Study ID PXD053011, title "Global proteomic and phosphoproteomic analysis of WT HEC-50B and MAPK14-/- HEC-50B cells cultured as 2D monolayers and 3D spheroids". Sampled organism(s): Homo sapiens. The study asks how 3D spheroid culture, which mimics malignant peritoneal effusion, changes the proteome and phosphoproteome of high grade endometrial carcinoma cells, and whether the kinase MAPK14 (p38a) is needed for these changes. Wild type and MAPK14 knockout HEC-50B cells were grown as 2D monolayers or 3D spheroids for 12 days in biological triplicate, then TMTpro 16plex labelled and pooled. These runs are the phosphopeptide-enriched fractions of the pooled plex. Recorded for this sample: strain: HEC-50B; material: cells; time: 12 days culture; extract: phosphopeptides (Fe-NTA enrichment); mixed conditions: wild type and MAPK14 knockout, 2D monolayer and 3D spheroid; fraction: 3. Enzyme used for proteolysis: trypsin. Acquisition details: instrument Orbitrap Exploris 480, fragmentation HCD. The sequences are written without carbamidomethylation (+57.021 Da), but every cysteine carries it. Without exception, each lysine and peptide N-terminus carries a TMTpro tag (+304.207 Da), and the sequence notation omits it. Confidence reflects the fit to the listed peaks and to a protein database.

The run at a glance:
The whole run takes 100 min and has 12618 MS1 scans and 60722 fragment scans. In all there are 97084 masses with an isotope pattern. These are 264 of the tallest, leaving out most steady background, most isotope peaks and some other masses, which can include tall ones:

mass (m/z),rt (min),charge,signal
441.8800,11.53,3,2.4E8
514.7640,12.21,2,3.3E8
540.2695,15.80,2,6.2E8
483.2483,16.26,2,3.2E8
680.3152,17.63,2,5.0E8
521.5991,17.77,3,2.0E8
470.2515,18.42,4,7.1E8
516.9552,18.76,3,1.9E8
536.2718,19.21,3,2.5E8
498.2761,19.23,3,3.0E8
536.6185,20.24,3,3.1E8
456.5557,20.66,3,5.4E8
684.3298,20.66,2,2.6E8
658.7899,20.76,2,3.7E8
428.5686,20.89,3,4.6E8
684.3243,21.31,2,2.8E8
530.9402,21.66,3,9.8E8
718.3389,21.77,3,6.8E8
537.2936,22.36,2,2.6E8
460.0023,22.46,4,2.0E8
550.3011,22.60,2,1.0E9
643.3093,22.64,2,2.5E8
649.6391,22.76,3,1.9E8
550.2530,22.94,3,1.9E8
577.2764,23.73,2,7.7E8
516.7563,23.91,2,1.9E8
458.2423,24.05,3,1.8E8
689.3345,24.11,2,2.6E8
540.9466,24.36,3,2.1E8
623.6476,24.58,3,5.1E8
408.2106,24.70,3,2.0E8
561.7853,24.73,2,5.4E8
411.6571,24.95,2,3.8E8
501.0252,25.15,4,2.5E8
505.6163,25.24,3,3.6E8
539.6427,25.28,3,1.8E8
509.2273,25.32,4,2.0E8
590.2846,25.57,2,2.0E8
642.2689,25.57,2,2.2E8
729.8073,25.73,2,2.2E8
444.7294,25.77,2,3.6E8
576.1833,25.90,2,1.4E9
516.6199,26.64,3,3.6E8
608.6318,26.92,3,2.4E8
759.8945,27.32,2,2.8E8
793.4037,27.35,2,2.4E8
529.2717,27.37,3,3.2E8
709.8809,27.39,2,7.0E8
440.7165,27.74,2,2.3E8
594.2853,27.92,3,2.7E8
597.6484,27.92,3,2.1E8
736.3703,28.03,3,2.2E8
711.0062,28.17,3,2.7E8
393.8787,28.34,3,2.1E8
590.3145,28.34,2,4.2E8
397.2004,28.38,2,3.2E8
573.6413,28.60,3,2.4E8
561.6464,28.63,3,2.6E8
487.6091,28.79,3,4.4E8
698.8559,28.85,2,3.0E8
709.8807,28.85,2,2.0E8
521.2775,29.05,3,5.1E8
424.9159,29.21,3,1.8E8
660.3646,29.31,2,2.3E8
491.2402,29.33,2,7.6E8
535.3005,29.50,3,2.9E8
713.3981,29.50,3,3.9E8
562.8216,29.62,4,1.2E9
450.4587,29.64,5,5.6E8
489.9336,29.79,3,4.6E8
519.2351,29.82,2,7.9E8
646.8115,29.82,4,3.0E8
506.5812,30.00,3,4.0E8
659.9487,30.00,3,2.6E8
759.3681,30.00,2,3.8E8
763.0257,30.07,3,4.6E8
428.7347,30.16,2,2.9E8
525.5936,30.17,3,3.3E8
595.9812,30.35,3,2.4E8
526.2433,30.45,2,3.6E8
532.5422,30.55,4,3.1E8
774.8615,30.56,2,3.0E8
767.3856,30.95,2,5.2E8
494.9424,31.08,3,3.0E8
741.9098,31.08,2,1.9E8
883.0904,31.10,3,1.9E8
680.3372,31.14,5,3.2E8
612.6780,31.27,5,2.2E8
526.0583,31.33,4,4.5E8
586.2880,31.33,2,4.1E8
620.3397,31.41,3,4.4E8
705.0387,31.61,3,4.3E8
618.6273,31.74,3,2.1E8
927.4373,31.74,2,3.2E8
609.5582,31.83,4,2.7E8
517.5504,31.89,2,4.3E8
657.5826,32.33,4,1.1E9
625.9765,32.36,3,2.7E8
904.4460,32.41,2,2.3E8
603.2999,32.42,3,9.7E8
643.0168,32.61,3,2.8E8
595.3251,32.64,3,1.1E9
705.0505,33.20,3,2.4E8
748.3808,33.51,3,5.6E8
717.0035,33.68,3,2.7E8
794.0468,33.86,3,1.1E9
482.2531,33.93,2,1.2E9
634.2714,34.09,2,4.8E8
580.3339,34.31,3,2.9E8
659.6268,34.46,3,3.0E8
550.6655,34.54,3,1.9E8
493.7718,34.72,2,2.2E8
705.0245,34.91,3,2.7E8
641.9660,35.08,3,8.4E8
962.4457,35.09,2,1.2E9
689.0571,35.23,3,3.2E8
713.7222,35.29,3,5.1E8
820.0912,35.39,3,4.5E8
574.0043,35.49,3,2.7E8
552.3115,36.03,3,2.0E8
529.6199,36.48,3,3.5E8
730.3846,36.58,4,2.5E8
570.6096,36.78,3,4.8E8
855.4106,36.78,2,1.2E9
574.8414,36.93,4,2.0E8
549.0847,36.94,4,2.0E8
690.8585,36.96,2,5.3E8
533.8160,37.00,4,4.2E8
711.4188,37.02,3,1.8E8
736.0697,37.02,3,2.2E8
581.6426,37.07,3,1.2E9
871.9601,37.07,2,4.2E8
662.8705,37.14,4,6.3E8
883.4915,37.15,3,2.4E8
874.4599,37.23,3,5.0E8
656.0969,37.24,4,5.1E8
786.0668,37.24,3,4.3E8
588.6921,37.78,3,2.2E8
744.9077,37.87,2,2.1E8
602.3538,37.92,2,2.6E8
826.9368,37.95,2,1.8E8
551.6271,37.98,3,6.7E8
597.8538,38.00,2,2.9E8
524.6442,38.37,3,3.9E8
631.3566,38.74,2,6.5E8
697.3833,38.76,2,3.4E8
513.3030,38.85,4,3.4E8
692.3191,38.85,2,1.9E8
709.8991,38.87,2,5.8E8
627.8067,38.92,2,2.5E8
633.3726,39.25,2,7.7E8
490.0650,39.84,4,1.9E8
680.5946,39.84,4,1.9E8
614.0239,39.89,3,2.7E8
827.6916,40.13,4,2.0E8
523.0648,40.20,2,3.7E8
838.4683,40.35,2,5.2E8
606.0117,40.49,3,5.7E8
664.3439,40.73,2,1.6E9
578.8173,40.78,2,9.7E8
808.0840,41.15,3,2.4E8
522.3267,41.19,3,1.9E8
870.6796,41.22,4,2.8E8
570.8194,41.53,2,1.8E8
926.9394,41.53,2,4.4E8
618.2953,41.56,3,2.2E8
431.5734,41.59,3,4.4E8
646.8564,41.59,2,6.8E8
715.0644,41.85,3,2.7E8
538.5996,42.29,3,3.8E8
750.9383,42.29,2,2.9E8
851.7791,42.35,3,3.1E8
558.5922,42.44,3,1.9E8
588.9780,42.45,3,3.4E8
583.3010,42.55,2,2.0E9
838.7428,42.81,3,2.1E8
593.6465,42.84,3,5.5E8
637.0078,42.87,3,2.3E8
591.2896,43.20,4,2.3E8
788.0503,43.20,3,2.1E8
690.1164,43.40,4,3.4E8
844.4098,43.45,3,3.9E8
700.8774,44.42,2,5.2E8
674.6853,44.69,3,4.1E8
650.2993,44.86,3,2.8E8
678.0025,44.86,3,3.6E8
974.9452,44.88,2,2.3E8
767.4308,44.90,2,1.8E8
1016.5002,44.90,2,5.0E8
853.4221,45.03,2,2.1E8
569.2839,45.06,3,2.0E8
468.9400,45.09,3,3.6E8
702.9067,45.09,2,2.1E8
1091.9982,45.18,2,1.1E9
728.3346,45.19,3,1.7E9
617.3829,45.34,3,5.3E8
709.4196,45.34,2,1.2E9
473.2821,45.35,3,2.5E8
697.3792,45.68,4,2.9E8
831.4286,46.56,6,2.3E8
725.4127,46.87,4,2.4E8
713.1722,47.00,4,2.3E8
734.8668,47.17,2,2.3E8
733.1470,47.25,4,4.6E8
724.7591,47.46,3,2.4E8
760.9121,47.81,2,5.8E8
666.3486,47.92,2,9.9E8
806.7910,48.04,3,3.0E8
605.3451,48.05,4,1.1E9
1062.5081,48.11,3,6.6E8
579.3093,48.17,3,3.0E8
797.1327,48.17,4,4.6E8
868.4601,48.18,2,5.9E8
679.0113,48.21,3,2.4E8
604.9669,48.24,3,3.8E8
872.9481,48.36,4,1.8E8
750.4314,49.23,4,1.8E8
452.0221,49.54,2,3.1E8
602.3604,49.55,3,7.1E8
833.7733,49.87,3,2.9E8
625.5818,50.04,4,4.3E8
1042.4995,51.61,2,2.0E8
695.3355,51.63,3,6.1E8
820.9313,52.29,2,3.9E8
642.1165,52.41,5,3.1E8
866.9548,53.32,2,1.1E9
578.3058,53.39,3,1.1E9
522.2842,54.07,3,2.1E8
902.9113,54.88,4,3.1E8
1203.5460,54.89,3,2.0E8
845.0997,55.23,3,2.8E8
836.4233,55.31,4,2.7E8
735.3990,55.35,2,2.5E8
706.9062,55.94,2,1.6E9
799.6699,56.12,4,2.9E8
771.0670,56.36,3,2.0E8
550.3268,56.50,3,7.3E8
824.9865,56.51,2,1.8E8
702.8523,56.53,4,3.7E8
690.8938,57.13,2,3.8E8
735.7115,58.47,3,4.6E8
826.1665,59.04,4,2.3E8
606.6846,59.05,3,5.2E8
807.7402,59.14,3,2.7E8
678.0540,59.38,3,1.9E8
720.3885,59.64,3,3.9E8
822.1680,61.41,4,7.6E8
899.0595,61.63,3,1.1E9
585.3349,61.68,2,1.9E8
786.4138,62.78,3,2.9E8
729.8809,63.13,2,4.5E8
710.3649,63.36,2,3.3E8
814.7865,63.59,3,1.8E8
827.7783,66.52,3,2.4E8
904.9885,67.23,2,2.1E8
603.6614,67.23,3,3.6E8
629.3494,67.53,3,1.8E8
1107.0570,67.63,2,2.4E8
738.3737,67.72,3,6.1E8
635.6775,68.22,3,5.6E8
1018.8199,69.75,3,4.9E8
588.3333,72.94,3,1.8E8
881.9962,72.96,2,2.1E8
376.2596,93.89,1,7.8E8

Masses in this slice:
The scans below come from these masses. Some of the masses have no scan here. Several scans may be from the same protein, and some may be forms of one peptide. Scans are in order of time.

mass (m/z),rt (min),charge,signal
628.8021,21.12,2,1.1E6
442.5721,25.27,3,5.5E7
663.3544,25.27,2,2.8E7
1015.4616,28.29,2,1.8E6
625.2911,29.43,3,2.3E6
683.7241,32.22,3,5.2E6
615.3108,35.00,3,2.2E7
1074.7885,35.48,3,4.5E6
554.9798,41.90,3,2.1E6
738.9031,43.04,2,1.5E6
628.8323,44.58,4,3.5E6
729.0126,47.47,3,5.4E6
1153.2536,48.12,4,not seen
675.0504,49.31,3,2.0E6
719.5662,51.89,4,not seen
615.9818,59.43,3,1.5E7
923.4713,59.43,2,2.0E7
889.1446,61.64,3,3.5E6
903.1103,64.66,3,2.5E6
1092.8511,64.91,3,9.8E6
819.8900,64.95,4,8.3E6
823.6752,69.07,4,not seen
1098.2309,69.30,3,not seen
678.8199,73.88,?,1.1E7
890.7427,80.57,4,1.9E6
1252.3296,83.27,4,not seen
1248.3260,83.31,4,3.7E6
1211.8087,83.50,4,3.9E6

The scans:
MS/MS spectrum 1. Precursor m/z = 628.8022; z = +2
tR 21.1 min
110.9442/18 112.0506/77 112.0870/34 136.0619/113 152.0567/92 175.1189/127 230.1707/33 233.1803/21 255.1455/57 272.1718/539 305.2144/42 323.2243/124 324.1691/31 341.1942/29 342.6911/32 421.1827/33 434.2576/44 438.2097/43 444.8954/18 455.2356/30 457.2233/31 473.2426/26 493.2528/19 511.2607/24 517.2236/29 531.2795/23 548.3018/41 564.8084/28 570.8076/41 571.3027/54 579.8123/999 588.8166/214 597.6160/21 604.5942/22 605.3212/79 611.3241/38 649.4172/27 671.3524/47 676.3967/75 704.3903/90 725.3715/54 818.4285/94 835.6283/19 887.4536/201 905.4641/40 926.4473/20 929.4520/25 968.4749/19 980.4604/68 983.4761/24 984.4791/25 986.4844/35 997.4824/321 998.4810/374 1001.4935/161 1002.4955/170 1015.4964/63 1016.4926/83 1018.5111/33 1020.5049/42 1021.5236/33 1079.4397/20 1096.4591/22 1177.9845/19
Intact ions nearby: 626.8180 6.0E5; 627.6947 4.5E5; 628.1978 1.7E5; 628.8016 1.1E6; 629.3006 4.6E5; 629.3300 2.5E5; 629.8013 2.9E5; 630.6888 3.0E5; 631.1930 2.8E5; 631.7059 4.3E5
Proposed peptide: ENGVNS[Phospho]PR
Conf.: 0.99
Source protein: Apoptosis-stimulating of p53 protein 2 (TP53BP2, Q13625)
Fragment assignments:
  112.09 immonium R-17
  175.12 y1
  255.15 y2-17
  272.17 y2
  305.21 intact tag
  341.19 y3-98
  434.26 b1
  455.24 y4-98
  548.30 b2
  579.81 parent-98^2+
  605.32 b3
  611.32 y6-98
  676.40 a4
  704.39 b4
  725.37 y7-98
  818.43 b5
  887.45 b6-98

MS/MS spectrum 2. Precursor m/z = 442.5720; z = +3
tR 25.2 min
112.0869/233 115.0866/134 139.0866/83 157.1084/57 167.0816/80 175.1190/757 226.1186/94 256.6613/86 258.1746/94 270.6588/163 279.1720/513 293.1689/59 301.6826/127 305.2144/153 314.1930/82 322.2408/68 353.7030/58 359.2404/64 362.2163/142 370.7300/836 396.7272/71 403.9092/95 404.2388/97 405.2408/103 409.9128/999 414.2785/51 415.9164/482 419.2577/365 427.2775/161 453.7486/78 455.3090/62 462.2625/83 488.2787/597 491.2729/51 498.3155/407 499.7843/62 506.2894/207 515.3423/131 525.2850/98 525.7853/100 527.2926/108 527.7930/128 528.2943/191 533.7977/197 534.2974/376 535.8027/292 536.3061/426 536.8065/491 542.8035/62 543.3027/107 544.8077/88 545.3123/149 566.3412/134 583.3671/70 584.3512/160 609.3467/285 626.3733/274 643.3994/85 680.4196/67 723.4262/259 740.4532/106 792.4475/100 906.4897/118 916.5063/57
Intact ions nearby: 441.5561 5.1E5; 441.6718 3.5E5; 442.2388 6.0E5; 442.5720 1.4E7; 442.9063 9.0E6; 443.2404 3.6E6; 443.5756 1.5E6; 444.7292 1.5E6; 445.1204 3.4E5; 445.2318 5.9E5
Proposed peptide: NS[Phospho]PQALRR
Conf.: 0.99
Source protein: Serine/threonine-protein kinase TAO1 (TAOK1, Q7L7X3)
Fragment assignments:
  112.09 immonium R-17
  157.11 y1-18
  175.12 y1
  226.12 internal PQ
  258.17 y4^2+
  305.21 intact tag
  314.19 y2-17
  362.22 y6-17^2+
  370.73 y6^2+
  405.24 y7-98^2+
  409.91 parent-98^3+
  419.26 b1
  427.28 y3-17
  488.28 b2-98
  498.32 y4-17
  515.34 y4
  566.34 internal PQALR
  626.37 y5-17
  643.40 y5
  723.43 y6-17
  740.45 y6

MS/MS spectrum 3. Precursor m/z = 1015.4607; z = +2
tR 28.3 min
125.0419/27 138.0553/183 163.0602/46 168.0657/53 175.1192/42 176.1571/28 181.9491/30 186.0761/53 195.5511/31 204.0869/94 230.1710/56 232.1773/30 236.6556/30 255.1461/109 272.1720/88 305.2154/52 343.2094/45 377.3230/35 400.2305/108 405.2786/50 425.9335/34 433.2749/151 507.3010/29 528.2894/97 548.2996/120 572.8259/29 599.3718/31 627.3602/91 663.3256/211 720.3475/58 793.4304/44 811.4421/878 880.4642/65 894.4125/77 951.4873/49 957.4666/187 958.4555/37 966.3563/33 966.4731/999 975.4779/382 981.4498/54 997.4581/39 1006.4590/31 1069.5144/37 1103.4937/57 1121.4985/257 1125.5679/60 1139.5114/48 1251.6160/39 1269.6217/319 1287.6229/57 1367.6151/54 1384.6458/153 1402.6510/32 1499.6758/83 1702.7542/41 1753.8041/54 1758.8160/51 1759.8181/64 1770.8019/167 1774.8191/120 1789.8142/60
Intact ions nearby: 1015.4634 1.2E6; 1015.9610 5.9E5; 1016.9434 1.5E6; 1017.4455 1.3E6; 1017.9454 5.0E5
Proposed peptide: QDDGSSSAS[Phospho]PSVQGAPR
Conf.: 0.95
Source protein: WAS protein family homolog 6 (WASH6P, Q9NQA3)
Fragment assignments:
  175.12 y1
  255.15 y2-17
  272.17 y2
  305.22 intact tag
  343.21 y3
  400.23 y4
  405.28 a1
  433.27 b1
  528.29 y5
  548.30 b2
  627.36 y6
  663.33 b3
  720.35 b4
  793.43 y8-18
  811.44 y8
  880.46 y9-98
  894.41 b6
  966.47 parent-98^2+
  981.45 b7
  1006.46 parent-18^2+
  1121.50 b9-98
  1125.57 y12-98
  1269.62 y14-98
  1384.65 y15-98
  1499.68 y16-98

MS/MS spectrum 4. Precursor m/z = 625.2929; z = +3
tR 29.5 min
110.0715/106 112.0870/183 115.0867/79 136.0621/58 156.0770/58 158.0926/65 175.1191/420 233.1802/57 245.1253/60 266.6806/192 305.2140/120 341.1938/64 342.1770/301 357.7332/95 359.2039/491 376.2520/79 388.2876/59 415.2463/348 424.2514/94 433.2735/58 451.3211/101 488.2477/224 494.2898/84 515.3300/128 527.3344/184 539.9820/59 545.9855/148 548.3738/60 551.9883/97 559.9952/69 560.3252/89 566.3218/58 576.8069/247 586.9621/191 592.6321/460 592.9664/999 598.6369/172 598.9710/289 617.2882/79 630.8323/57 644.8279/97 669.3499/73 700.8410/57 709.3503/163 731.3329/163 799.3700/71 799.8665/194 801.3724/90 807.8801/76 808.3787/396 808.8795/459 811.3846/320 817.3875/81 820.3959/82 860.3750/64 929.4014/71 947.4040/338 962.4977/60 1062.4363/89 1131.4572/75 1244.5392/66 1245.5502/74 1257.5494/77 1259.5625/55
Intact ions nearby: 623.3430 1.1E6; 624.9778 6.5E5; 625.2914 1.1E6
Proposed peptide: ARLS[Phospho]DSENEEPSR
Conf.: 0.99
Source protein: E3 ubiquitin-protein ligase RNF169 (RNF169, Q8NCN4)
Fragment assignments:
  112.09 immonium R-17
  158.09 y1-17
  175.12 y1
  245.13 y2-17
  266.68 b2^2+
  305.21 intact tag
  341.19 y3-18
  342.18 y3-17
  357.73 b4-98^2+
  359.20 y3
  376.25 b1
  415.25 b5-98^2+
  488.25 y4
  515.33 b2-17
  592.63 parent-98^3+
  617.29 y5
  644.83 b9-98^2+
  709.35 b10-98^2+
  731.33 y6
  860.38 y7
  929.40 y8-18
  947.40 y8
  1062.44 y9
  1131.46 y10-98
  1244.54 y11-98
  1245.55 y11-98 iso1

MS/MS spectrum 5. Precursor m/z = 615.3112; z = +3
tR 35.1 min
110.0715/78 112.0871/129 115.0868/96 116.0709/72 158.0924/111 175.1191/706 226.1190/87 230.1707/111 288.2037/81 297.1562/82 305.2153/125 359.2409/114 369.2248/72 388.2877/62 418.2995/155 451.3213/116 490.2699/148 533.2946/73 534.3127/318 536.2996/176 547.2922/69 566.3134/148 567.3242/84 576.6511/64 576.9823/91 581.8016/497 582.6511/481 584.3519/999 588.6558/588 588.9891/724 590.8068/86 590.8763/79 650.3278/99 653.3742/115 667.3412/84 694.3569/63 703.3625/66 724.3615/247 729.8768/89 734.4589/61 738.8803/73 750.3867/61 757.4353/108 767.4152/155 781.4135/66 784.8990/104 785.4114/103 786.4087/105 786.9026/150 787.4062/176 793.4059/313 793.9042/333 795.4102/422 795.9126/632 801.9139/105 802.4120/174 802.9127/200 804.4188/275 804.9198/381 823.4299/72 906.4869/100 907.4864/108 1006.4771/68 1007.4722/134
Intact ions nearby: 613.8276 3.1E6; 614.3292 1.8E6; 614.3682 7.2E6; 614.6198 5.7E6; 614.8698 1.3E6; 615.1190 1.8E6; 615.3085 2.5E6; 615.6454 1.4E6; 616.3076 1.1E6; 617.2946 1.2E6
Proposed peptide: GSSMGVRNS[Phospho]PQALR
Conf.: 0.99
Source protein: Serine/threonine-protein kinase TAO1 (TAOK1, Q7L7X3)
Fragment assignments:
  112.09 immonium R-17
  158.09 y1-17
  175.12 y1
  288.20 y2
  297.16 internal PQA
  305.22 intact tag
  359.24 y3
  490.27 b7^2+
  536.30 b3
  547.29 b8^2+
  567.32 y5-17
  581.80 b9-98^2+
  582.65 parent-98^3+
  584.35 y5
  653.37 y6-98
  667.34 b4
  694.36 b11-98^2+
  724.36 b5
  729.88 b12-98^2+
  767.42 y7-98
  823.43 b6

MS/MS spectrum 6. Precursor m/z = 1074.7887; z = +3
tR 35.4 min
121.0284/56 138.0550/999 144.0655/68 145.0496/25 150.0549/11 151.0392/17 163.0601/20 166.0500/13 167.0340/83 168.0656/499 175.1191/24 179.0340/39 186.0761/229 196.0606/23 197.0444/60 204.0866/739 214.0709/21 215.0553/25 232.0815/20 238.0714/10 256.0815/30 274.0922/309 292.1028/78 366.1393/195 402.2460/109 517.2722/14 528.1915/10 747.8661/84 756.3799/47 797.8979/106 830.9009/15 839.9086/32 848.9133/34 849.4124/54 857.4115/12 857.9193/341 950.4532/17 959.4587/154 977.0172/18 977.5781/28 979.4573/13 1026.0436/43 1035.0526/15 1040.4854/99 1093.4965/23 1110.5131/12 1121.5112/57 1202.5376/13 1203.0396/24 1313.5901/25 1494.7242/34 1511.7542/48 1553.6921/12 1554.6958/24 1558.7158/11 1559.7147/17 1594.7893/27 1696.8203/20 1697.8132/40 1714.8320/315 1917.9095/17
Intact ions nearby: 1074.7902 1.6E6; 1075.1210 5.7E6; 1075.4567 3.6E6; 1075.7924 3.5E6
Proposed peptide: N[Glycan:HexNAc3Hex5NeuAc1]NSNNFDLNR
Conf.: 0.90
Source protein: Carboxypeptidase D (CPD, O75976)
Fragment assignments:
  138.06 HexNAc fragment oxonium
  144.07 HexNAc fragment oxonium
  168.07 HexNAc-2H2O oxonium
  175.12 y1
  186.08 HexNAc-H2O oxonium
  204.09 HexNAc oxonium
  274.09 NeuAc-H2O oxonium
  292.10 NeuAc oxonium
  366.14 HexHexNAc oxonium
  402.25 y3
  517.27 y4
  528.19 Hex2HexNAc oxonium
  756.38 Y0^2+
  857.92 Y1^2+
  959.46 Y2^2+
  979.46 y8
  1040.49 Y3^2+
  1093.50 y9
  1110.51 b7
  1121.51 Y4^2+
  1202.54 Y5^2+
  1203.04 Y5^2+ iso1
  1511.75 Y0
  1714.83 Y1
  1917.91 Y2

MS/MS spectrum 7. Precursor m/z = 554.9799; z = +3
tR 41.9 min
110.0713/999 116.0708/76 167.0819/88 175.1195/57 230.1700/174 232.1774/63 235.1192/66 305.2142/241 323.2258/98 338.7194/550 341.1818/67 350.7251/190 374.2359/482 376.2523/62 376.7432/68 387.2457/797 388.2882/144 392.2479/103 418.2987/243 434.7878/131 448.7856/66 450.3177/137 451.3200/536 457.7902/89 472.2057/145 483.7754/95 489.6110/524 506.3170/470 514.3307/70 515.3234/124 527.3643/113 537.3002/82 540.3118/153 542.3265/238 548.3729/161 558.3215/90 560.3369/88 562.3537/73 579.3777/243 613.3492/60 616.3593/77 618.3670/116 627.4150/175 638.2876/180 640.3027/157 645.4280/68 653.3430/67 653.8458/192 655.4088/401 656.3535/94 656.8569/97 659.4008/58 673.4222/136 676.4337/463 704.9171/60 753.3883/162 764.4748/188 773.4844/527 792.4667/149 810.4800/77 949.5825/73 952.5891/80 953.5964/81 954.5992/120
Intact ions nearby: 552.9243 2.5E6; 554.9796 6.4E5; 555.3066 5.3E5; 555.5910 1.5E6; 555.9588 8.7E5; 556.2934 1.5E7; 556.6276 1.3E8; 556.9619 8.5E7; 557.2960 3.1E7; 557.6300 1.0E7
Proposed peptide: S[Phospho]PALHPPQK
Conf.: 0.99
Source protein: 3'-5' RNA helicase YTHDC2 (YTHDC2, Q9H6S0)
Fragment assignments:
  110.07 immonium H
  235.12 internal HP
  305.21 intact tag
  338.72 y3^2+
  387.25 y4^2+
  451.32 y1
  542.33 b3-98
  562.35 y2-17
  579.38 y2
  613.35 internal PALHPP
  640.30 b3
  655.41 b4-98
  659.40 y3-17
  676.43 y3
  753.39 b4
  773.48 y4
  792.47 b5-98

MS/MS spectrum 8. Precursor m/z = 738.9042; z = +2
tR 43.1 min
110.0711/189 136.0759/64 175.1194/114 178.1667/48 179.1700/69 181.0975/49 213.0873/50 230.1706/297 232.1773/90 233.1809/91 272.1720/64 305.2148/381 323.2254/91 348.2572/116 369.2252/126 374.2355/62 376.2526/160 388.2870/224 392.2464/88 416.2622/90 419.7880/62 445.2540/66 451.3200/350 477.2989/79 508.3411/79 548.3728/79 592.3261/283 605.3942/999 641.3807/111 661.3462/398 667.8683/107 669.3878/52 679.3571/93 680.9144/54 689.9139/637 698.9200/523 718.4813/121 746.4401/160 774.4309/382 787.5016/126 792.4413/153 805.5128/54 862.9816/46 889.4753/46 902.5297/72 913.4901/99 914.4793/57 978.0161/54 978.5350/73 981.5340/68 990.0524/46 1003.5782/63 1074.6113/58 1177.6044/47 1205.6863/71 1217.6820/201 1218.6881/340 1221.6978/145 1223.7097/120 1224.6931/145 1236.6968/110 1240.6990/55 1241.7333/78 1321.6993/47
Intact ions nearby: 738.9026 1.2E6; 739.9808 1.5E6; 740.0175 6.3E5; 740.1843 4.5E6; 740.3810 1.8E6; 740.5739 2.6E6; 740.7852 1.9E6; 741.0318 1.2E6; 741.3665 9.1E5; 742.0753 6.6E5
Proposed peptide: ATDS[Phospho]LPGK
Conf.: 0.99
Source protein: MAP kinase-interacting serine/threonine-protein kinase 1 (MKNK1, Q9BUB5)
Fragment assignments:
  305.21 intact tag
  348.26 a1
  376.25 b1
  451.32 y1
  477.30 b2
  508.34 y2
  592.33 b3
  605.39 y3
  661.35 b4-98
  689.91 parent-98^2+
  718.48 y4
  774.43 b5-98
  787.50 y5-98
  902.53 y6-98
  1003.58 y7-98

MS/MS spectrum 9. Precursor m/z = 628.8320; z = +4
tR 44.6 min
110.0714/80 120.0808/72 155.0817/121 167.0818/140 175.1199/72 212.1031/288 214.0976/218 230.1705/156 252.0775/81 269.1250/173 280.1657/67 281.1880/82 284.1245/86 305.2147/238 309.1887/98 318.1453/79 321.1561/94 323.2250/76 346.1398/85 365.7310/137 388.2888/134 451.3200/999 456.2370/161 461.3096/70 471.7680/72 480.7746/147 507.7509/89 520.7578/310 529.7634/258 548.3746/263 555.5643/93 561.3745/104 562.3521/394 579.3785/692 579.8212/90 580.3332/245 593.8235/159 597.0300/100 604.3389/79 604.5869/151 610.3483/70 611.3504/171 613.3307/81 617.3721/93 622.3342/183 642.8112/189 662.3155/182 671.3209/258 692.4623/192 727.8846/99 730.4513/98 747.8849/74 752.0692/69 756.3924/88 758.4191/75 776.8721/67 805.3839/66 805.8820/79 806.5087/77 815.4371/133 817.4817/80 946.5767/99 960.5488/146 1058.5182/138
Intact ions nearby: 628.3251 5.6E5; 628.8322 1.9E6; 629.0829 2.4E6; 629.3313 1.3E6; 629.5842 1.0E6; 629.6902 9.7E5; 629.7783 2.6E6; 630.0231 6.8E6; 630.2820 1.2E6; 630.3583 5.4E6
Proposed peptide: RSS[Phospho]ITEPEGPNGPNIQK
Conf.: 0.60
Could also be: RS[Phospho]SITEPEGPNGPNIQK (confidence 0.35)
Source protein: Apoptosis-stimulating of p53 protein 2 (TP53BP2, Q13625)
Fragment assignments, taking the likeliest candidate:
  155.08 internal GP
  212.10 internal PN
  269.13 internal GPN
  284.12 internal PEG
  305.21 intact tag
  309.19 b3-98^2+
  365.73 b4-98^2+
  451.32 y1
  456.24 b5-18^2+
  480.77 b6-98^2+
  520.76 b6-18^2+
  529.76 b6^2+
  562.35 y2-17
  579.38 y2
  593.82 b8-98^2+
  604.34 parent-98^4+
  604.59 parent-98^4+ iso1
  617.37 b3-98
  622.33 b9-98^2+
  642.81 b8^2+
  662.32 b9-18^2+
  671.32 b9^2+
  692.46 y3
  727.88 b11-98^2+
  730.45 b4-98
  756.39 b12-98^2+
  776.87 b11^2+
  805.38 b12^2+
  805.88 b12^2+ iso1
  806.51 y4
  960.55 b6-98
  1058.52 b6

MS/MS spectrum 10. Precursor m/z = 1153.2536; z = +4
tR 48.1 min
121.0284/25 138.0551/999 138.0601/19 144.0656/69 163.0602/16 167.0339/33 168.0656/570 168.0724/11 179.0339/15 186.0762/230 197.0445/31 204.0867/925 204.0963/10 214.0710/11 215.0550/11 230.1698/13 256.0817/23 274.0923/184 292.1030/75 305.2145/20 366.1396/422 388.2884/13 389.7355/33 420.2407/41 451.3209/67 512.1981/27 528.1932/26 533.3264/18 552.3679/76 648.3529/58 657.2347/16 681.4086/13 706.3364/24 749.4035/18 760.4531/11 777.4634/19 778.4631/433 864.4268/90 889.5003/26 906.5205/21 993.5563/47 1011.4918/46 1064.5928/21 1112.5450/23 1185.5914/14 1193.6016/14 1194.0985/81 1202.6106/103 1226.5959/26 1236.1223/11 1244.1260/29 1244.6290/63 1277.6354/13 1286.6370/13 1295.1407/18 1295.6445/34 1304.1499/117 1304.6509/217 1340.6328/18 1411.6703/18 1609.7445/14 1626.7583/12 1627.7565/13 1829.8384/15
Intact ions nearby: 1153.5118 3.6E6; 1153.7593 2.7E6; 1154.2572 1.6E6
Proposed peptide: DLDTDFTNNASQPETK plus an N-glycan near 2206 Da; its composition is open
Conf.: 0.90
Source protein: Carboxypeptidase D (CPD, O75976)
Fragment assignments:
  138.06 HexNAc fragment oxonium
  144.07 HexNAc fragment oxonium
  168.07 HexNAc-2H2O oxonium
  186.08 HexNAc-H2O oxonium
  204.09 HexNAc oxonium
  274.09 NeuAc-H2O oxonium
  292.10 NeuAc oxonium
  305.21 intact tag
  366.14 HexHexNAc oxonium
  389.74 y4^2+
  420.24 b1
  451.32 y1
  512.20 HexHexNAcFuc oxonium
  528.19 Hex2HexNAc oxonium
  533.33 b2
  552.37 y2
  648.35 b3
  657.23 HexHexNAcNeuAc oxonium
  681.41 y3
  749.40 b4
  760.45 y4-18
  778.46 y4
  864.43 b5
  889.50 y5-17
  906.52 y5
  993.56 y6
  1011.49 b6
  1064.59 y7
  1112.55 b7
  1202.61 Y0^2+
  1226.60 b8
  1304.15 Y1^2+
  1304.65 Y1^2+ iso1
  1340.63 b9
  1411.67 b10
  1609.74 b12-17
  1626.76 b12
  1627.76 b12 iso1

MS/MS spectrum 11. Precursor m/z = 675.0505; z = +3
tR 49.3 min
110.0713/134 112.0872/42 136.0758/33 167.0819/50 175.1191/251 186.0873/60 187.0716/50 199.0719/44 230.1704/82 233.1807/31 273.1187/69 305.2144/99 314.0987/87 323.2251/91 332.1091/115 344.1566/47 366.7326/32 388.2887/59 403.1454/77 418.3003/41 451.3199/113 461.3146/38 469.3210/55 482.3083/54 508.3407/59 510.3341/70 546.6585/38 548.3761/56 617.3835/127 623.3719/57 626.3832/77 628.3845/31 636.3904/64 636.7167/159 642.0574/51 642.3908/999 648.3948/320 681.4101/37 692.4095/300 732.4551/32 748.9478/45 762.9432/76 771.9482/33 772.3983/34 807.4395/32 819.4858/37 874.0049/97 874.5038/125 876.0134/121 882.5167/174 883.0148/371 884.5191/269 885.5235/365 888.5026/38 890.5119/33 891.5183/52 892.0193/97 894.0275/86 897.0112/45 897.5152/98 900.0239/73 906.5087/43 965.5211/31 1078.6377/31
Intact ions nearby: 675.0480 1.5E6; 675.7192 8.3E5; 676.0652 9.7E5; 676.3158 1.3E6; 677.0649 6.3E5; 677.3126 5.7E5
Proposed peptide: RKGS[Phospho]VDQYLLR
Conf.: 0.99
Source protein: E3 ubiquitin-protein ligase RNF169 (RNF169, Q8NCN4)
Fragment assignments:
  112.09 immonium R-17
  136.08 immonium Y
  175.12 y1
  305.21 intact tag
  461.31 b1
  510.33 b4-98^2+
  617.38 b6-98^2+
  642.39 parent-98^3+
  681.41 b7-98^2+
  692.41 y5
  762.94 b8-98^2+
  807.44 y6
  819.49 b9-98^2+
  876.01 b10-98^2+
  888.50 y7-18
  906.51 y7

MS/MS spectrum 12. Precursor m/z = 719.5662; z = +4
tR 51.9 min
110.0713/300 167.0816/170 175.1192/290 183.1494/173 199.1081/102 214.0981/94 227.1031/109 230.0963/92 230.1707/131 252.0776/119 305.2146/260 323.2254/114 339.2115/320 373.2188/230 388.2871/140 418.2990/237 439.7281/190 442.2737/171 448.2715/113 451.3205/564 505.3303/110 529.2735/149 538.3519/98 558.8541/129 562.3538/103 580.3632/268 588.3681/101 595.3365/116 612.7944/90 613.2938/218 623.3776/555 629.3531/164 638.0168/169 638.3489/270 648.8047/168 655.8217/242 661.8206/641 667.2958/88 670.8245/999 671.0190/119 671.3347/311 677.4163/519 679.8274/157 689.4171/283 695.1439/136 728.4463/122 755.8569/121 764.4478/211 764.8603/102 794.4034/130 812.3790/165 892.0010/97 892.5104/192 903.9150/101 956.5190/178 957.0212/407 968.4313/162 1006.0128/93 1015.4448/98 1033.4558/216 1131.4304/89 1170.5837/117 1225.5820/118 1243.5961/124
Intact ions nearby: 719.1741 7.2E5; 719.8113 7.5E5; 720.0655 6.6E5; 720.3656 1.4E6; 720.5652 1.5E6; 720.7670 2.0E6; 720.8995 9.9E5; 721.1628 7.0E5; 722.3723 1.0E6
Proposed peptide: LSTT[Phospho]PS[Phospho]PTSS[Phospho]LHEDGVEDFRR
Conf.: 0.15
Could also be: LSTT[Phospho]PS[Phospho]PTS[Phospho]SLHEDGVEDFRR (confidence 0.15); LST[Phospho]TPS[Phospho]PTSS[Phospho]LHEDGVEDFRR (confidence 0.10); LST[Phospho]TPS[Phospho]PTS[Phospho]SLHEDGVEDFRR (confidence 0.05)
Source protein: TOX high mobility group box family member 4 (TOX4, O94842), if the peptide is right
Fragment assignments, taking the likeliest candidate:
  110.07 immonium H
  175.12 y1
  305.21 intact tag
  418.30 b1
  439.73 y7^2+
  505.33 b2
  588.37 b3-18
  689.42 b4-98
  764.86 y13-98^2+

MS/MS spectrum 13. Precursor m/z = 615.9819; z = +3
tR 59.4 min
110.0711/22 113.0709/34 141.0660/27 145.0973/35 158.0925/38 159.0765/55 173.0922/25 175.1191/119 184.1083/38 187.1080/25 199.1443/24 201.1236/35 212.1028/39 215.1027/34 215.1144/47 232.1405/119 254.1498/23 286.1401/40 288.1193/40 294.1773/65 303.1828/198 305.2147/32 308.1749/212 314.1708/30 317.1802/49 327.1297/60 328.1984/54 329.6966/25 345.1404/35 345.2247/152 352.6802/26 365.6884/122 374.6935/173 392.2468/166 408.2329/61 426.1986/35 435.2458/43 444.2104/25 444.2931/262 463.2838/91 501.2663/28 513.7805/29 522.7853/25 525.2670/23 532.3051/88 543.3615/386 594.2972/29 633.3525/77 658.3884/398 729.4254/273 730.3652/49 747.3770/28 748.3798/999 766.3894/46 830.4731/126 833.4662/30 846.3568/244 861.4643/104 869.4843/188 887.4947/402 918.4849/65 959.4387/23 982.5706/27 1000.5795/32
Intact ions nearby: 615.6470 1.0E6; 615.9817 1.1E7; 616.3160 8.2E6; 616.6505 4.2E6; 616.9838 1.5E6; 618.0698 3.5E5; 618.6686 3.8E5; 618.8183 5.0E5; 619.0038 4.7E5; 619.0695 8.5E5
Proposed peptide: SAS[Phospho]TDLGTADVVLGR
Conf.: 0.85
Could also be: SAST[Phospho]DLGTADVVLGR (confidence 0.15)
Source protein: R3H domain-containing protein 2 (R3HDM2, Q9Y2K5)
Fragment assignments, taking the likeliest candidate:
  141.07 internal GT-18
  145.10 internal TA-28
  158.09 y1-17
  159.08 internal GT
  173.09 internal TA
  175.12 y1
  187.11 internal DV-28
  199.14 internal VV
  215.10 internal DV
  215.11 y2-17
  232.14 y2
  286.14 internal DLG
  288.12 internal TAD
  305.21 intact tag
  314.17 internal DVV
  328.20 y3-17
  329.70 y6^2+
  345.14 internal GTAD
  345.22 y3
  392.25 b1
  435.25 y9-18^2+
  444.29 y4
  463.28 b2
  532.31 b3-98
  543.36 y5
  633.35 b4-98
  658.39 y6
  729.43 y7
  748.38 b5-98
  830.47 y8
  846.36 b5
  861.46 b6-98
  869.48 y9-18
  887.49 y9
  918.48 b7-98
  959.44 b6
  982.57 y10-18
  1000.58 y10

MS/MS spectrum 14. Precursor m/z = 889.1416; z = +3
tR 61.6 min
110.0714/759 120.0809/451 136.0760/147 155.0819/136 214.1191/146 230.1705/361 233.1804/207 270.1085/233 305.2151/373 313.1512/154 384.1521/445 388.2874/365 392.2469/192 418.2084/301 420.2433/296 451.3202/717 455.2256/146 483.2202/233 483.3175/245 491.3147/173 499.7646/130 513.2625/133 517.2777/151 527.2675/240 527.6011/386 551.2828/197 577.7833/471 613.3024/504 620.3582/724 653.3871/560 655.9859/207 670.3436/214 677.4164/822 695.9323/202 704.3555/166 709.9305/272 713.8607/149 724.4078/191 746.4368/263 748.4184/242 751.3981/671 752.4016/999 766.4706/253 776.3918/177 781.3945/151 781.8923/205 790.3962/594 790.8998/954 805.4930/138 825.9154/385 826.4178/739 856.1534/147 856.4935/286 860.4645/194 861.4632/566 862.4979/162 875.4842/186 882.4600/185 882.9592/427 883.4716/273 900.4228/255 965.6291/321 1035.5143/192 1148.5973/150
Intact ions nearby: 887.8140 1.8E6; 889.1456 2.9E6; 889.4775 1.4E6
Proposed peptide: DLKPENILCES[Phospho]PEK selected as M+1
Conf.: 0.99
Source protein: MAP kinase-interacting serine/threonine-protein kinase 1 (MKNK1, Q9BUB5)
Fragment assignments:
  305.22 intact tag
  392.25 a1
  420.24 b1
  451.32 y1
  483.32 b3^2+
  653.39 b6^2+
  677.42 y3
  709.93 b7^2+
  746.44 y4-98
  766.47 b8^2+
  856.15 parent-98^3+
  856.49 parent-98^3+ iso1
  875.48 y5-98
  965.63 b3
  1035.51 y6-98
  1148.60 y7-98

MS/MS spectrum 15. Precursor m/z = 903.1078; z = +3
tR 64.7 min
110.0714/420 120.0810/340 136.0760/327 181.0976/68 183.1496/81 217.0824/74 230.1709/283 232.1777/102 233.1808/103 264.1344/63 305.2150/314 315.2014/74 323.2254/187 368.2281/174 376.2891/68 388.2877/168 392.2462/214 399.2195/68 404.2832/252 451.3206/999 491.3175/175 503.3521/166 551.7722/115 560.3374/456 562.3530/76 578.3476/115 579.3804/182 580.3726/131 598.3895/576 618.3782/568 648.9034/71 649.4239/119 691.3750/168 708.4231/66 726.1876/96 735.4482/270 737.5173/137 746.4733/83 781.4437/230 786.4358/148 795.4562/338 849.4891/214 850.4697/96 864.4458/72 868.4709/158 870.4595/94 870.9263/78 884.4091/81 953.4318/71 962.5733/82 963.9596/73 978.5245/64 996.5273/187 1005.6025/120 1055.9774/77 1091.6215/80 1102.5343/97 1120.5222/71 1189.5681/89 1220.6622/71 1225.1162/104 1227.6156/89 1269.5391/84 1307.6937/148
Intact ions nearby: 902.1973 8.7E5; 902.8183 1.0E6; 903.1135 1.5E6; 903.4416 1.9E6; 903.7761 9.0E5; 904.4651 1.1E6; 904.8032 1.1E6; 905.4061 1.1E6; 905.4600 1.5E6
Proposed peptide: SVS[Phospho]PESNDSISEELNHFK
Conf.: 0.99
Source protein: E3 ubiquitin-protein ligase RNF169 (RNF169, Q8NCN4)
Fragment assignments:
  110.07 immonium H
  120.08 immonium F
  217.08 internal ES
  305.22 intact tag
  368.23 y3^2+
  392.25 b1
  451.32 y1
  491.32 b2
  560.34 b3-98
  598.39 y2
  735.45 y3
  786.44 b5-98
  849.49 y4
  884.41 b5
  953.43 b6-18
  962.57 y5
  1091.62 y6
  1102.53 b8-98
  1189.57 b9-98
  1220.66 y7
  1269.54 b9-18
  1307.69 y8

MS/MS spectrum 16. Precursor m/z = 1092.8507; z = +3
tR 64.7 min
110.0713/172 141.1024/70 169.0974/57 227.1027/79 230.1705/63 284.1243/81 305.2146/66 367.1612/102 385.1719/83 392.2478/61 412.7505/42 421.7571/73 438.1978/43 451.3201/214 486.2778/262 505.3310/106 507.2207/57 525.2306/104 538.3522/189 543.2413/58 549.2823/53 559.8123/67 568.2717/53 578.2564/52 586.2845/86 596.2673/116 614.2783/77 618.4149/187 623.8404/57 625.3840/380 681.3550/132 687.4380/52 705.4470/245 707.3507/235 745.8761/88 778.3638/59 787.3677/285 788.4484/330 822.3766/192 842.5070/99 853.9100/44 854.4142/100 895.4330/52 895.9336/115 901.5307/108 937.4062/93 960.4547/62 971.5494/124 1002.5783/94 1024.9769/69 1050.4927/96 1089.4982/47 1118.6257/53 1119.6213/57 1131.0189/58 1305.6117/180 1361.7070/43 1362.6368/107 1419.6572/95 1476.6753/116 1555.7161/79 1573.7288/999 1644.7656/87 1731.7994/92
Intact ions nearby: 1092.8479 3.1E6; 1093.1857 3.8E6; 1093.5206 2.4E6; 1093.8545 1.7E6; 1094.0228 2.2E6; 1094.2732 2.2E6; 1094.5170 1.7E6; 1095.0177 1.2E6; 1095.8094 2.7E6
Proposed peptide: SLLSHEFQDETDT[Phospho]EEETLYSSK
Conf.: 0.95
Source protein: Carboxypeptidase D (CPD, O75976)
Fragment assignments:
  110.07 immonium H
  305.21 intact tag
  392.25 b1
  412.75 b5-18^2+
  421.76 b5^2+
  451.32 y1
  486.28 b6^2+
  505.33 b2
  538.35 y2
  559.81 b7^2+
  618.41 b3
  623.84 b8^2+
  625.38 y3
  681.36 b9^2+
  687.44 b4-18
  705.45 b4
  745.88 b10^2+
  788.45 y4
  842.51 b5
  853.91 b12^2+
  895.43 b13-98^2+
  901.53 y5
  971.55 b6
  1002.58 y6
  1118.63 b7
  1119.62 b7 iso1
  1361.71 b9

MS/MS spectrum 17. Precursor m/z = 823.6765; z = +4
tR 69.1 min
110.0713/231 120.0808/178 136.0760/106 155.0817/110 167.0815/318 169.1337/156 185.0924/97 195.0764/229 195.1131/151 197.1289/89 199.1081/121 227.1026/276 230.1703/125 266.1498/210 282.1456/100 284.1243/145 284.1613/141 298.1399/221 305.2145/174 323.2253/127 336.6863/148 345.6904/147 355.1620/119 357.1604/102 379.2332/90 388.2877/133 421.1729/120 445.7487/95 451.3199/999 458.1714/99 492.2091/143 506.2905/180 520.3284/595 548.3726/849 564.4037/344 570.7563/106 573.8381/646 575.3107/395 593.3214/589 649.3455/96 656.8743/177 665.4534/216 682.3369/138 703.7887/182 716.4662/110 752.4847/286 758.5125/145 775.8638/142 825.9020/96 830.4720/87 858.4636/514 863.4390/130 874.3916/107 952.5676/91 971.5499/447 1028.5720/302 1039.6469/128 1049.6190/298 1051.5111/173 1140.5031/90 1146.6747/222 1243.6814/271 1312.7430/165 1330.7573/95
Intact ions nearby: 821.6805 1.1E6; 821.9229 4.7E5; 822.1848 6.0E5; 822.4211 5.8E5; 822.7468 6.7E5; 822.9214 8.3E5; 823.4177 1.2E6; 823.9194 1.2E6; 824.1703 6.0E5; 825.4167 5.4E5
Proposed peptide: SNSPPALGPEACPVSLPS[Phospho]PPEASTLK
Conf.: 0.70
Could also be: SNSPPALGPEACPVS[Phospho]LPSPPEASTLK (confidence 0.30)
Source protein: Sharpin (SHARPIN, Q9H0F6)
Fragment assignments, taking the likeliest candidate:
  155.08 internal GP
  167.08 internal SP-18
  169.13 internal PV-28
  185.09 internal SP
  195.11 internal PP
  197.13 internal PV
  199.11 internal PE-28
  227.10 internal PE
  266.15 internal PPA
  282.15 internal SPP
  284.12 internal GPE
  284.16 internal PVS
  298.14 internal PEA
  305.21 intact tag
  355.16 internal GPEA
  357.16 internal CPV
  379.23 internal PPAL
  451.32 y1
  458.17 internal PEAC
  506.29 b2
  564.40 y2
  573.84 y8^2+
  575.31 b3-18
  593.32 b3
  656.87 y10-98^2+
  665.45 y3
  752.48 y4
  830.47 a6
  858.46 b6
  952.57 y6
  971.55 b7
  1028.57 b8
  1049.62 y7
  1146.67 y8
  1312.74 y10-98

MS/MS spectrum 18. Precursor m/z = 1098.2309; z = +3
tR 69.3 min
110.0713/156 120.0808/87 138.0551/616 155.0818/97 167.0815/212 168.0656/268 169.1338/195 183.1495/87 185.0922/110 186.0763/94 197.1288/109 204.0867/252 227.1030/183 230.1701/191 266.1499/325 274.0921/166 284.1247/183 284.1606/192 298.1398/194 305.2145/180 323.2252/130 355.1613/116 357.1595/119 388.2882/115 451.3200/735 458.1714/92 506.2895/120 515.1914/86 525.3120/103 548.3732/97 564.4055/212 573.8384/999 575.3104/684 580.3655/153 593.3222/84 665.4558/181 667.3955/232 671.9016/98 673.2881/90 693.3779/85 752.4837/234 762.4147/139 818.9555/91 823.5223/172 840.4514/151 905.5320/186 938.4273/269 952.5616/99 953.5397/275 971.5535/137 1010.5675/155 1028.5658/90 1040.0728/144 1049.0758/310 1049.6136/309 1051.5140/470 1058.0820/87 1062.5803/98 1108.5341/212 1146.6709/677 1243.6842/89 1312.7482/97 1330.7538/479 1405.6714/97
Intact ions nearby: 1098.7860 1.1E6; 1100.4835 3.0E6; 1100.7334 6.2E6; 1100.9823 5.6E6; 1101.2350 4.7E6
Proposed peptide: SNS[Phospho]PPALGPEACPVSLPSPPEASTLK selected as M+1
Conf.: 0.99
Source protein: Sharpin (SHARPIN, Q9H0F6)
Fragment assignments:
  155.08 internal GP
  167.08 internal PS-18
  169.13 internal PV-28
  185.09 internal PS
  197.13 internal PV
  227.10 internal PE
  266.15 internal PPA
  284.12 internal GPE
  284.16 internal PVS
  298.14 internal PEA
  305.21 intact tag
  355.16 internal GPEA
  357.16 internal CPV
  451.32 y1
  458.17 internal PEAC
  506.29 b2
  525.31 y7^2+
  564.41 y2
  573.84 y8^2+
  575.31 b3-98
  665.46 y3
  673.29 b3
  752.48 y4
  823.52 y5
  840.45 b6-98
  938.43 b6
  952.56 y6
  953.54 b7-98
  1010.57 b8-98
  1049.61 y7
  1051.51 b7
  1108.53 b8
  1146.67 y8
  1312.75 y10-18
  1330.75 y10
  1405.67 b11

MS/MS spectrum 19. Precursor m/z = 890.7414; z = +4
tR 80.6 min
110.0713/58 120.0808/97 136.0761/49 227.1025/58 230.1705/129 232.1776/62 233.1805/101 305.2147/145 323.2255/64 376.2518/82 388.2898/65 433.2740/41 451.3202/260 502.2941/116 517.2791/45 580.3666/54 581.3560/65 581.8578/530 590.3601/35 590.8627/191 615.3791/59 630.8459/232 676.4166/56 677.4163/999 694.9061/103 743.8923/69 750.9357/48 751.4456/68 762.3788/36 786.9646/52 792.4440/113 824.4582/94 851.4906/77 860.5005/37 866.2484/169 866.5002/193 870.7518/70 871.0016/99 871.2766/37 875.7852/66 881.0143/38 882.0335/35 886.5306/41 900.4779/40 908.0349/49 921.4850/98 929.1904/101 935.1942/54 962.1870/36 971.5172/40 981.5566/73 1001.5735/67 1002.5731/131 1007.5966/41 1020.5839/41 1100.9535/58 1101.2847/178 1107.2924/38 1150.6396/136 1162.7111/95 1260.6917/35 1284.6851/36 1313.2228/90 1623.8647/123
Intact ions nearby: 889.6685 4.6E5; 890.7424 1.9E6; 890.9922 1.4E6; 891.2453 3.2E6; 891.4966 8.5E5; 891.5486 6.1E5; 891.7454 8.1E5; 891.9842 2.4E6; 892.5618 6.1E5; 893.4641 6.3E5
Proposed peptide: AGS[Phospho]LKDPEIAELFFKEDPEK
Conf.: 0.99
Source protein: Serine/threonine-protein kinase TAO1 (TAOK1, Q7L7X3)
Fragment assignments:
  120.08 immonium F
  227.10 internal PE
  305.21 intact tag
  376.25 b1
  433.27 b2
  451.32 y1
  502.29 b3-98
  580.37 y2
  581.86 b6-98^2+
  615.38 b4-98
  630.85 b6^2+
  677.42 y3
  694.91 b8-98^2+
  743.89 b8^2+
  750.94 y7^2+
  751.45 b9-98^2+
  786.96 b10-98^2+
  792.44 y4
  824.46 y8^2+
  851.49 b11-98^2+
  866.25 parent-98^4+
  866.50 parent-98^4+ iso1
  881.01 y9^2+
  900.48 b11^2+
  908.03 b12-98^2+
  921.49 y5
  981.56 b13-98^2+
  1150.64 y14^2+
  1162.71 b6-98
  1260.69 b6

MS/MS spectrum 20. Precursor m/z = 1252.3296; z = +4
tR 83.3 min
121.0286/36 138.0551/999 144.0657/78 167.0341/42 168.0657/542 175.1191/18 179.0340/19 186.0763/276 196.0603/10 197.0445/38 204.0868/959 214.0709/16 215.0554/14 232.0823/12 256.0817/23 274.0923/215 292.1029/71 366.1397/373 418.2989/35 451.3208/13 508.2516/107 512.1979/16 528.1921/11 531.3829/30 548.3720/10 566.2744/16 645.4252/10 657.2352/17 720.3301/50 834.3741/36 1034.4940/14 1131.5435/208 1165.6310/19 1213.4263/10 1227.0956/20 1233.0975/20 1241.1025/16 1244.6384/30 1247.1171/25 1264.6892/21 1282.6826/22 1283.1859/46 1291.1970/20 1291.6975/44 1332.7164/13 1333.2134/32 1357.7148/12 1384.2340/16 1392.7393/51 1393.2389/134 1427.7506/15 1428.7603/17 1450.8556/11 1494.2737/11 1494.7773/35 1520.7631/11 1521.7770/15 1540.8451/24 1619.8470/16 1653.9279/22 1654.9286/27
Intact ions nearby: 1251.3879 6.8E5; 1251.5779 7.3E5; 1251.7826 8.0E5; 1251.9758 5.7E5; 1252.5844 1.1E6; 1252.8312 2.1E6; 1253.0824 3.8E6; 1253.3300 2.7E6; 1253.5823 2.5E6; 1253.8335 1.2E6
Proposed peptide: LLNTTDVYLLPSLNPDGFER carrying about 2425 Da of N-glycan of unsettled composition
Conf.: 0.90
Source protein: Carboxypeptidase D (CPD, O75976)
Fragment assignments:
  138.06 HexNAc fragment oxonium
  144.07 HexNAc fragment oxonium
  168.07 HexNAc-2H2O oxonium
  175.12 y1
  186.08 HexNAc-H2O oxonium
  204.09 HexNAc oxonium
  274.09 NeuAc-H2O oxonium
  292.10 NeuAc oxonium
  366.14 HexHexNAc oxonium
  418.30 b1
  508.25 y4
  512.20 HexHexNAcFuc oxonium
  528.19 Hex2HexNAc oxonium
  531.38 b2
  566.27 y10^2+
  645.43 b3
  657.24 HexHexNAcNeuAc oxonium
  720.33 y6
  834.37 y7
  1034.49 y9
  1131.54 y10
  1244.64 y11
  1291.20 Y0^2+
  1291.70 Y0^2+ iso1
  1357.71 y12
  1392.74 Y1^2+
  1393.24 Y1^2+ iso1
  1450.86 b10
  1494.27 Y2^2+
  1494.78 Y2^2+ iso1
  1520.76 y13
  1521.78 y13 iso1
  1619.85 y14

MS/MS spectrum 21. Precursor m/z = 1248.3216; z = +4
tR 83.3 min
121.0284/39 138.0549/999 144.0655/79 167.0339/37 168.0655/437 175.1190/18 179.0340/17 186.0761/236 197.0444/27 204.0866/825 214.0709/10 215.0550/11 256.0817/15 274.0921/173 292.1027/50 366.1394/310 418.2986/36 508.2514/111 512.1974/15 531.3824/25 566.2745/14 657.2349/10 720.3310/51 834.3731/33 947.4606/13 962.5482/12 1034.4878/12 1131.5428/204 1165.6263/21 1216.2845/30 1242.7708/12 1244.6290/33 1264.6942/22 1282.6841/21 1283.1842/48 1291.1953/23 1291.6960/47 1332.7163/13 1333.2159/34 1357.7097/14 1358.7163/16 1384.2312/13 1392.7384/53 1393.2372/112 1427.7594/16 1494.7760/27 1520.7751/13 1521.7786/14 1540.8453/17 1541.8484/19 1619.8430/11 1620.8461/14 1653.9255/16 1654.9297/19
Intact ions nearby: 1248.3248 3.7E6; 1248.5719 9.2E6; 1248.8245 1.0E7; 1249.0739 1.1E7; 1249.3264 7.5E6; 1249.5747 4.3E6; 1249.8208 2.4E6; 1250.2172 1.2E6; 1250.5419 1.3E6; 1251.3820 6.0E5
Proposed peptide: LLNTTDVYLLPSLNPDGFER carrying about 2409 Da of N-glycan of unsettled composition
Conf.: 0.90
Source protein: Carboxypeptidase D (CPD, O75976)
Fragment assignments:
  138.05 HexNAc fragment oxonium
  144.07 HexNAc fragment oxonium
  168.07 HexNAc-2H2O oxonium
  175.12 y1
  186.08 HexNAc-H2O oxonium
  204.09 HexNAc oxonium
  274.09 NeuAc-H2O oxonium
  292.10 NeuAc oxonium
  366.14 HexHexNAc oxonium
  418.30 b1
  508.25 y4
  512.20 HexHexNAcFuc oxonium
  531.38 b2
  566.27 y10^2+
  657.23 HexHexNAcNeuAc oxonium
  720.33 y6
  834.37 y7
  947.46 y8
  962.55 b6
  1034.49 y9
  1131.54 y10
  1244.63 y11
  1291.20 Y0^2+
  1291.70 Y0^2+ iso1
  1357.71 y12
  1358.72 y12 iso1
  1392.74 Y1^2+
  1393.24 Y1^2+ iso1
  1520.78 y13
  1521.78 y13 iso1
  1619.84 y14
  1620.85 y14 iso1

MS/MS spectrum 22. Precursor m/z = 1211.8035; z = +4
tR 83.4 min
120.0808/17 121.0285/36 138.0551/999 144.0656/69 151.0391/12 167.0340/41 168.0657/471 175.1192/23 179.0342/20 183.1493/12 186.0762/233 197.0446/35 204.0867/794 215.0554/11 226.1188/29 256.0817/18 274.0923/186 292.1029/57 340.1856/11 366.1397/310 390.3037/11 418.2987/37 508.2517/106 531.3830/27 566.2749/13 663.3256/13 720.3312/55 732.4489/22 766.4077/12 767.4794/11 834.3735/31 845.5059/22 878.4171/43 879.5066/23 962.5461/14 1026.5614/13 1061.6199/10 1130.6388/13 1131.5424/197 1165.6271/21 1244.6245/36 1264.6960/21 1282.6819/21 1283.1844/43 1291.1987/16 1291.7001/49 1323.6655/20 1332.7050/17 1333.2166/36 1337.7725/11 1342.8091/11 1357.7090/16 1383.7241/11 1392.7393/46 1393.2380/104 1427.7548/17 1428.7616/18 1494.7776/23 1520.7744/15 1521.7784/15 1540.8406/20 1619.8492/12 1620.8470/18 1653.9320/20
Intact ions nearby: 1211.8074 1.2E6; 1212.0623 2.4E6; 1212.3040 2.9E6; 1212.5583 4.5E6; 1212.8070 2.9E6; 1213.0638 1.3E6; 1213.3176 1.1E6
Proposed peptide: LLNTTDVYLLPSLNPDGFER plus an N-glycan near 2263 Da; its composition is open
Conf.: 0.90
Source protein: Carboxypeptidase D (CPD, O75976)
Fragment assignments:
  120.08 immonium F
  138.06 HexNAc fragment oxonium
  144.07 HexNAc fragment oxonium
  168.07 HexNAc-2H2O oxonium
  175.12 y1
  186.08 HexNAc-H2O oxonium
  204.09 HexNAc oxonium
  226.12 y3^2+
  274.09 NeuAc-H2O oxonium
  292.10 NeuAc oxonium
  366.14 HexHexNAc oxonium
  390.30 a1
  418.30 b1
  508.25 y4
  531.38 b2
  566.27 y10^2+
  720.33 y6
  834.37 y7
  962.55 b6
  1061.62 b7
  1131.54 y10
  1244.62 y11
  1291.20 Y0^2+
  1291.70 Y0^2+ iso1
  1337.77 b9
  1357.71 y12
  1392.74 Y1^2+
  1393.24 Y1^2+ iso1
  1520.77 y13
  1521.78 y13 iso1
  1619.85 y14
  1620.85 y14 iso1

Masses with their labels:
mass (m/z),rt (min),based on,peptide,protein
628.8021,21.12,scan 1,ENGVNS[Phospho]PR,TP53BP2
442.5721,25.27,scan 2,NS[Phospho]PQALRR,TAOK1
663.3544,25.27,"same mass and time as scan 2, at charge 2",NS[Phospho]PQALRR,TAOK1
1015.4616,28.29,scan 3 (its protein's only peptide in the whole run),QDDGSSSAS[Phospho]PSVQGAPR,WASH6P (rests on one peptide)
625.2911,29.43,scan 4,ARLS[Phospho]DSENEEPSR,RNF169
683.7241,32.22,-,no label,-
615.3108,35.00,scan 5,GSSMGVRNS[Phospho]PQALR,TAOK1
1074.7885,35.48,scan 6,N[Glycan:HexNAc3Hex5NeuAc1]NSNNFDLNR,CPD
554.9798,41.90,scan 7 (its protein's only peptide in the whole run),S[Phospho]PALHPPQK,YTHDC2 (rests on one peptide)
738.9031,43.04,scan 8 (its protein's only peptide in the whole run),ATDS[Phospho]LPGK,MKNK1 (rests on one peptide)
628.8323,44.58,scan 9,RSS[Phospho]ITEPEGPNGPNIQK (site uncertain),TP53BP2
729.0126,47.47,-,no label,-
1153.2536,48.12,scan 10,DLDTDFTNNASQPETK plus an N-glycan near 2206 Da; its composition is open,CPD
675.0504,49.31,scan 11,RKGS[Phospho]VDQYLLR,RNF169
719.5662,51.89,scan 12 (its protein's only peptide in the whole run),LSTT[Phospho]PS[Phospho]PTSS[Phospho]LHEDGVEDFRR (only a guess),"TOX4, if the peptide is right (rests on one peptide)"
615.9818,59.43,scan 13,SAS[Phospho]TDLGTADVVLGR (site uncertain),R3HDM2
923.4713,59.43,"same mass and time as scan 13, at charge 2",SAS[Phospho]TDLGTADVVLGR (site uncertain),R3HDM2
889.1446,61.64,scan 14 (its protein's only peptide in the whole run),DLKPENILCES[Phospho]PEK selected as M+1,MKNK1 (rests on one peptide)
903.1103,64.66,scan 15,SVS[Phospho]PESNDSISEELNHFK,RNF169
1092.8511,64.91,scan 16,SLLSHEFQDETDT[Phospho]EEETLYSSK,CPD
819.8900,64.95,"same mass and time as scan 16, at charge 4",SLLSHEFQDETDT[Phospho]EEETLYSSK,CPD
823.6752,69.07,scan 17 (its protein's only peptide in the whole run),SNSPPALGPEACPVSLPS[Phospho]PPEASTLK (site uncertain),SHARPIN (rests on one peptide)
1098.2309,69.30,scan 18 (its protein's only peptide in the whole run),SNS[Phospho]PPALGPEACPVSLPSPPEASTLK selected as M+1,SHARPIN (rests on one peptide)
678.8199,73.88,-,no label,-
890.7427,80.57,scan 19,AGS[Phospho]LKDPEIAELFFKEDPEK,TAOK1
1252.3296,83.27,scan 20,LLNTTDVYLLPSLNPDGFER carrying about 2425 Da of N-glycan of unsettled composition,CPD
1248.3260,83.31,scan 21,"LLNTTDVYLLPSLNPDGFER with an N-glycan of about 2409 Da, composition not settled",CPD
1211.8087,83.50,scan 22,LLNTTDVYLLPSLNPDGFER plus an N-glycan near 2263 Da; its composition is open,CPD

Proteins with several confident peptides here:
- Scans 1 and 9: 2 peptides of Apoptosis-stimulating of p53 protein 2 (TP53BP2, Q13625). These scans cover residues 116-123 and 735-751 of its 1128 residues.
- Scans 2, 5 and 19: 3 peptides of Serine/threonine-protein kinase TAO1 (TAOK1, Q7L7X3). These scans cover residues 7-26 and 957-971 of its 1001 residues.
- Scans 4, 11 and 15: 3 peptides of E3 ubiquitin-protein ligase RNF169 (RNF169, Q8NCN4). These scans cover residues 244-256, 366-383 and 690-700 of its 708 residues.
- Scans 6, 10, 16, 20, 21 and 22: 4 peptides of Carboxypeptidase D (CPD, O75976). These scans cover residues 170-189, 626-635, 1062-1077 and 1358-1379 of its 1380 residues.
- Scans 8 and 14: 2 peptides of MAP kinase-interacting serine/threonine-protein kinase 1 (MKNK1, Q9BUB5). These scans cover residues 36-43 and 211-224 of its 465 residues.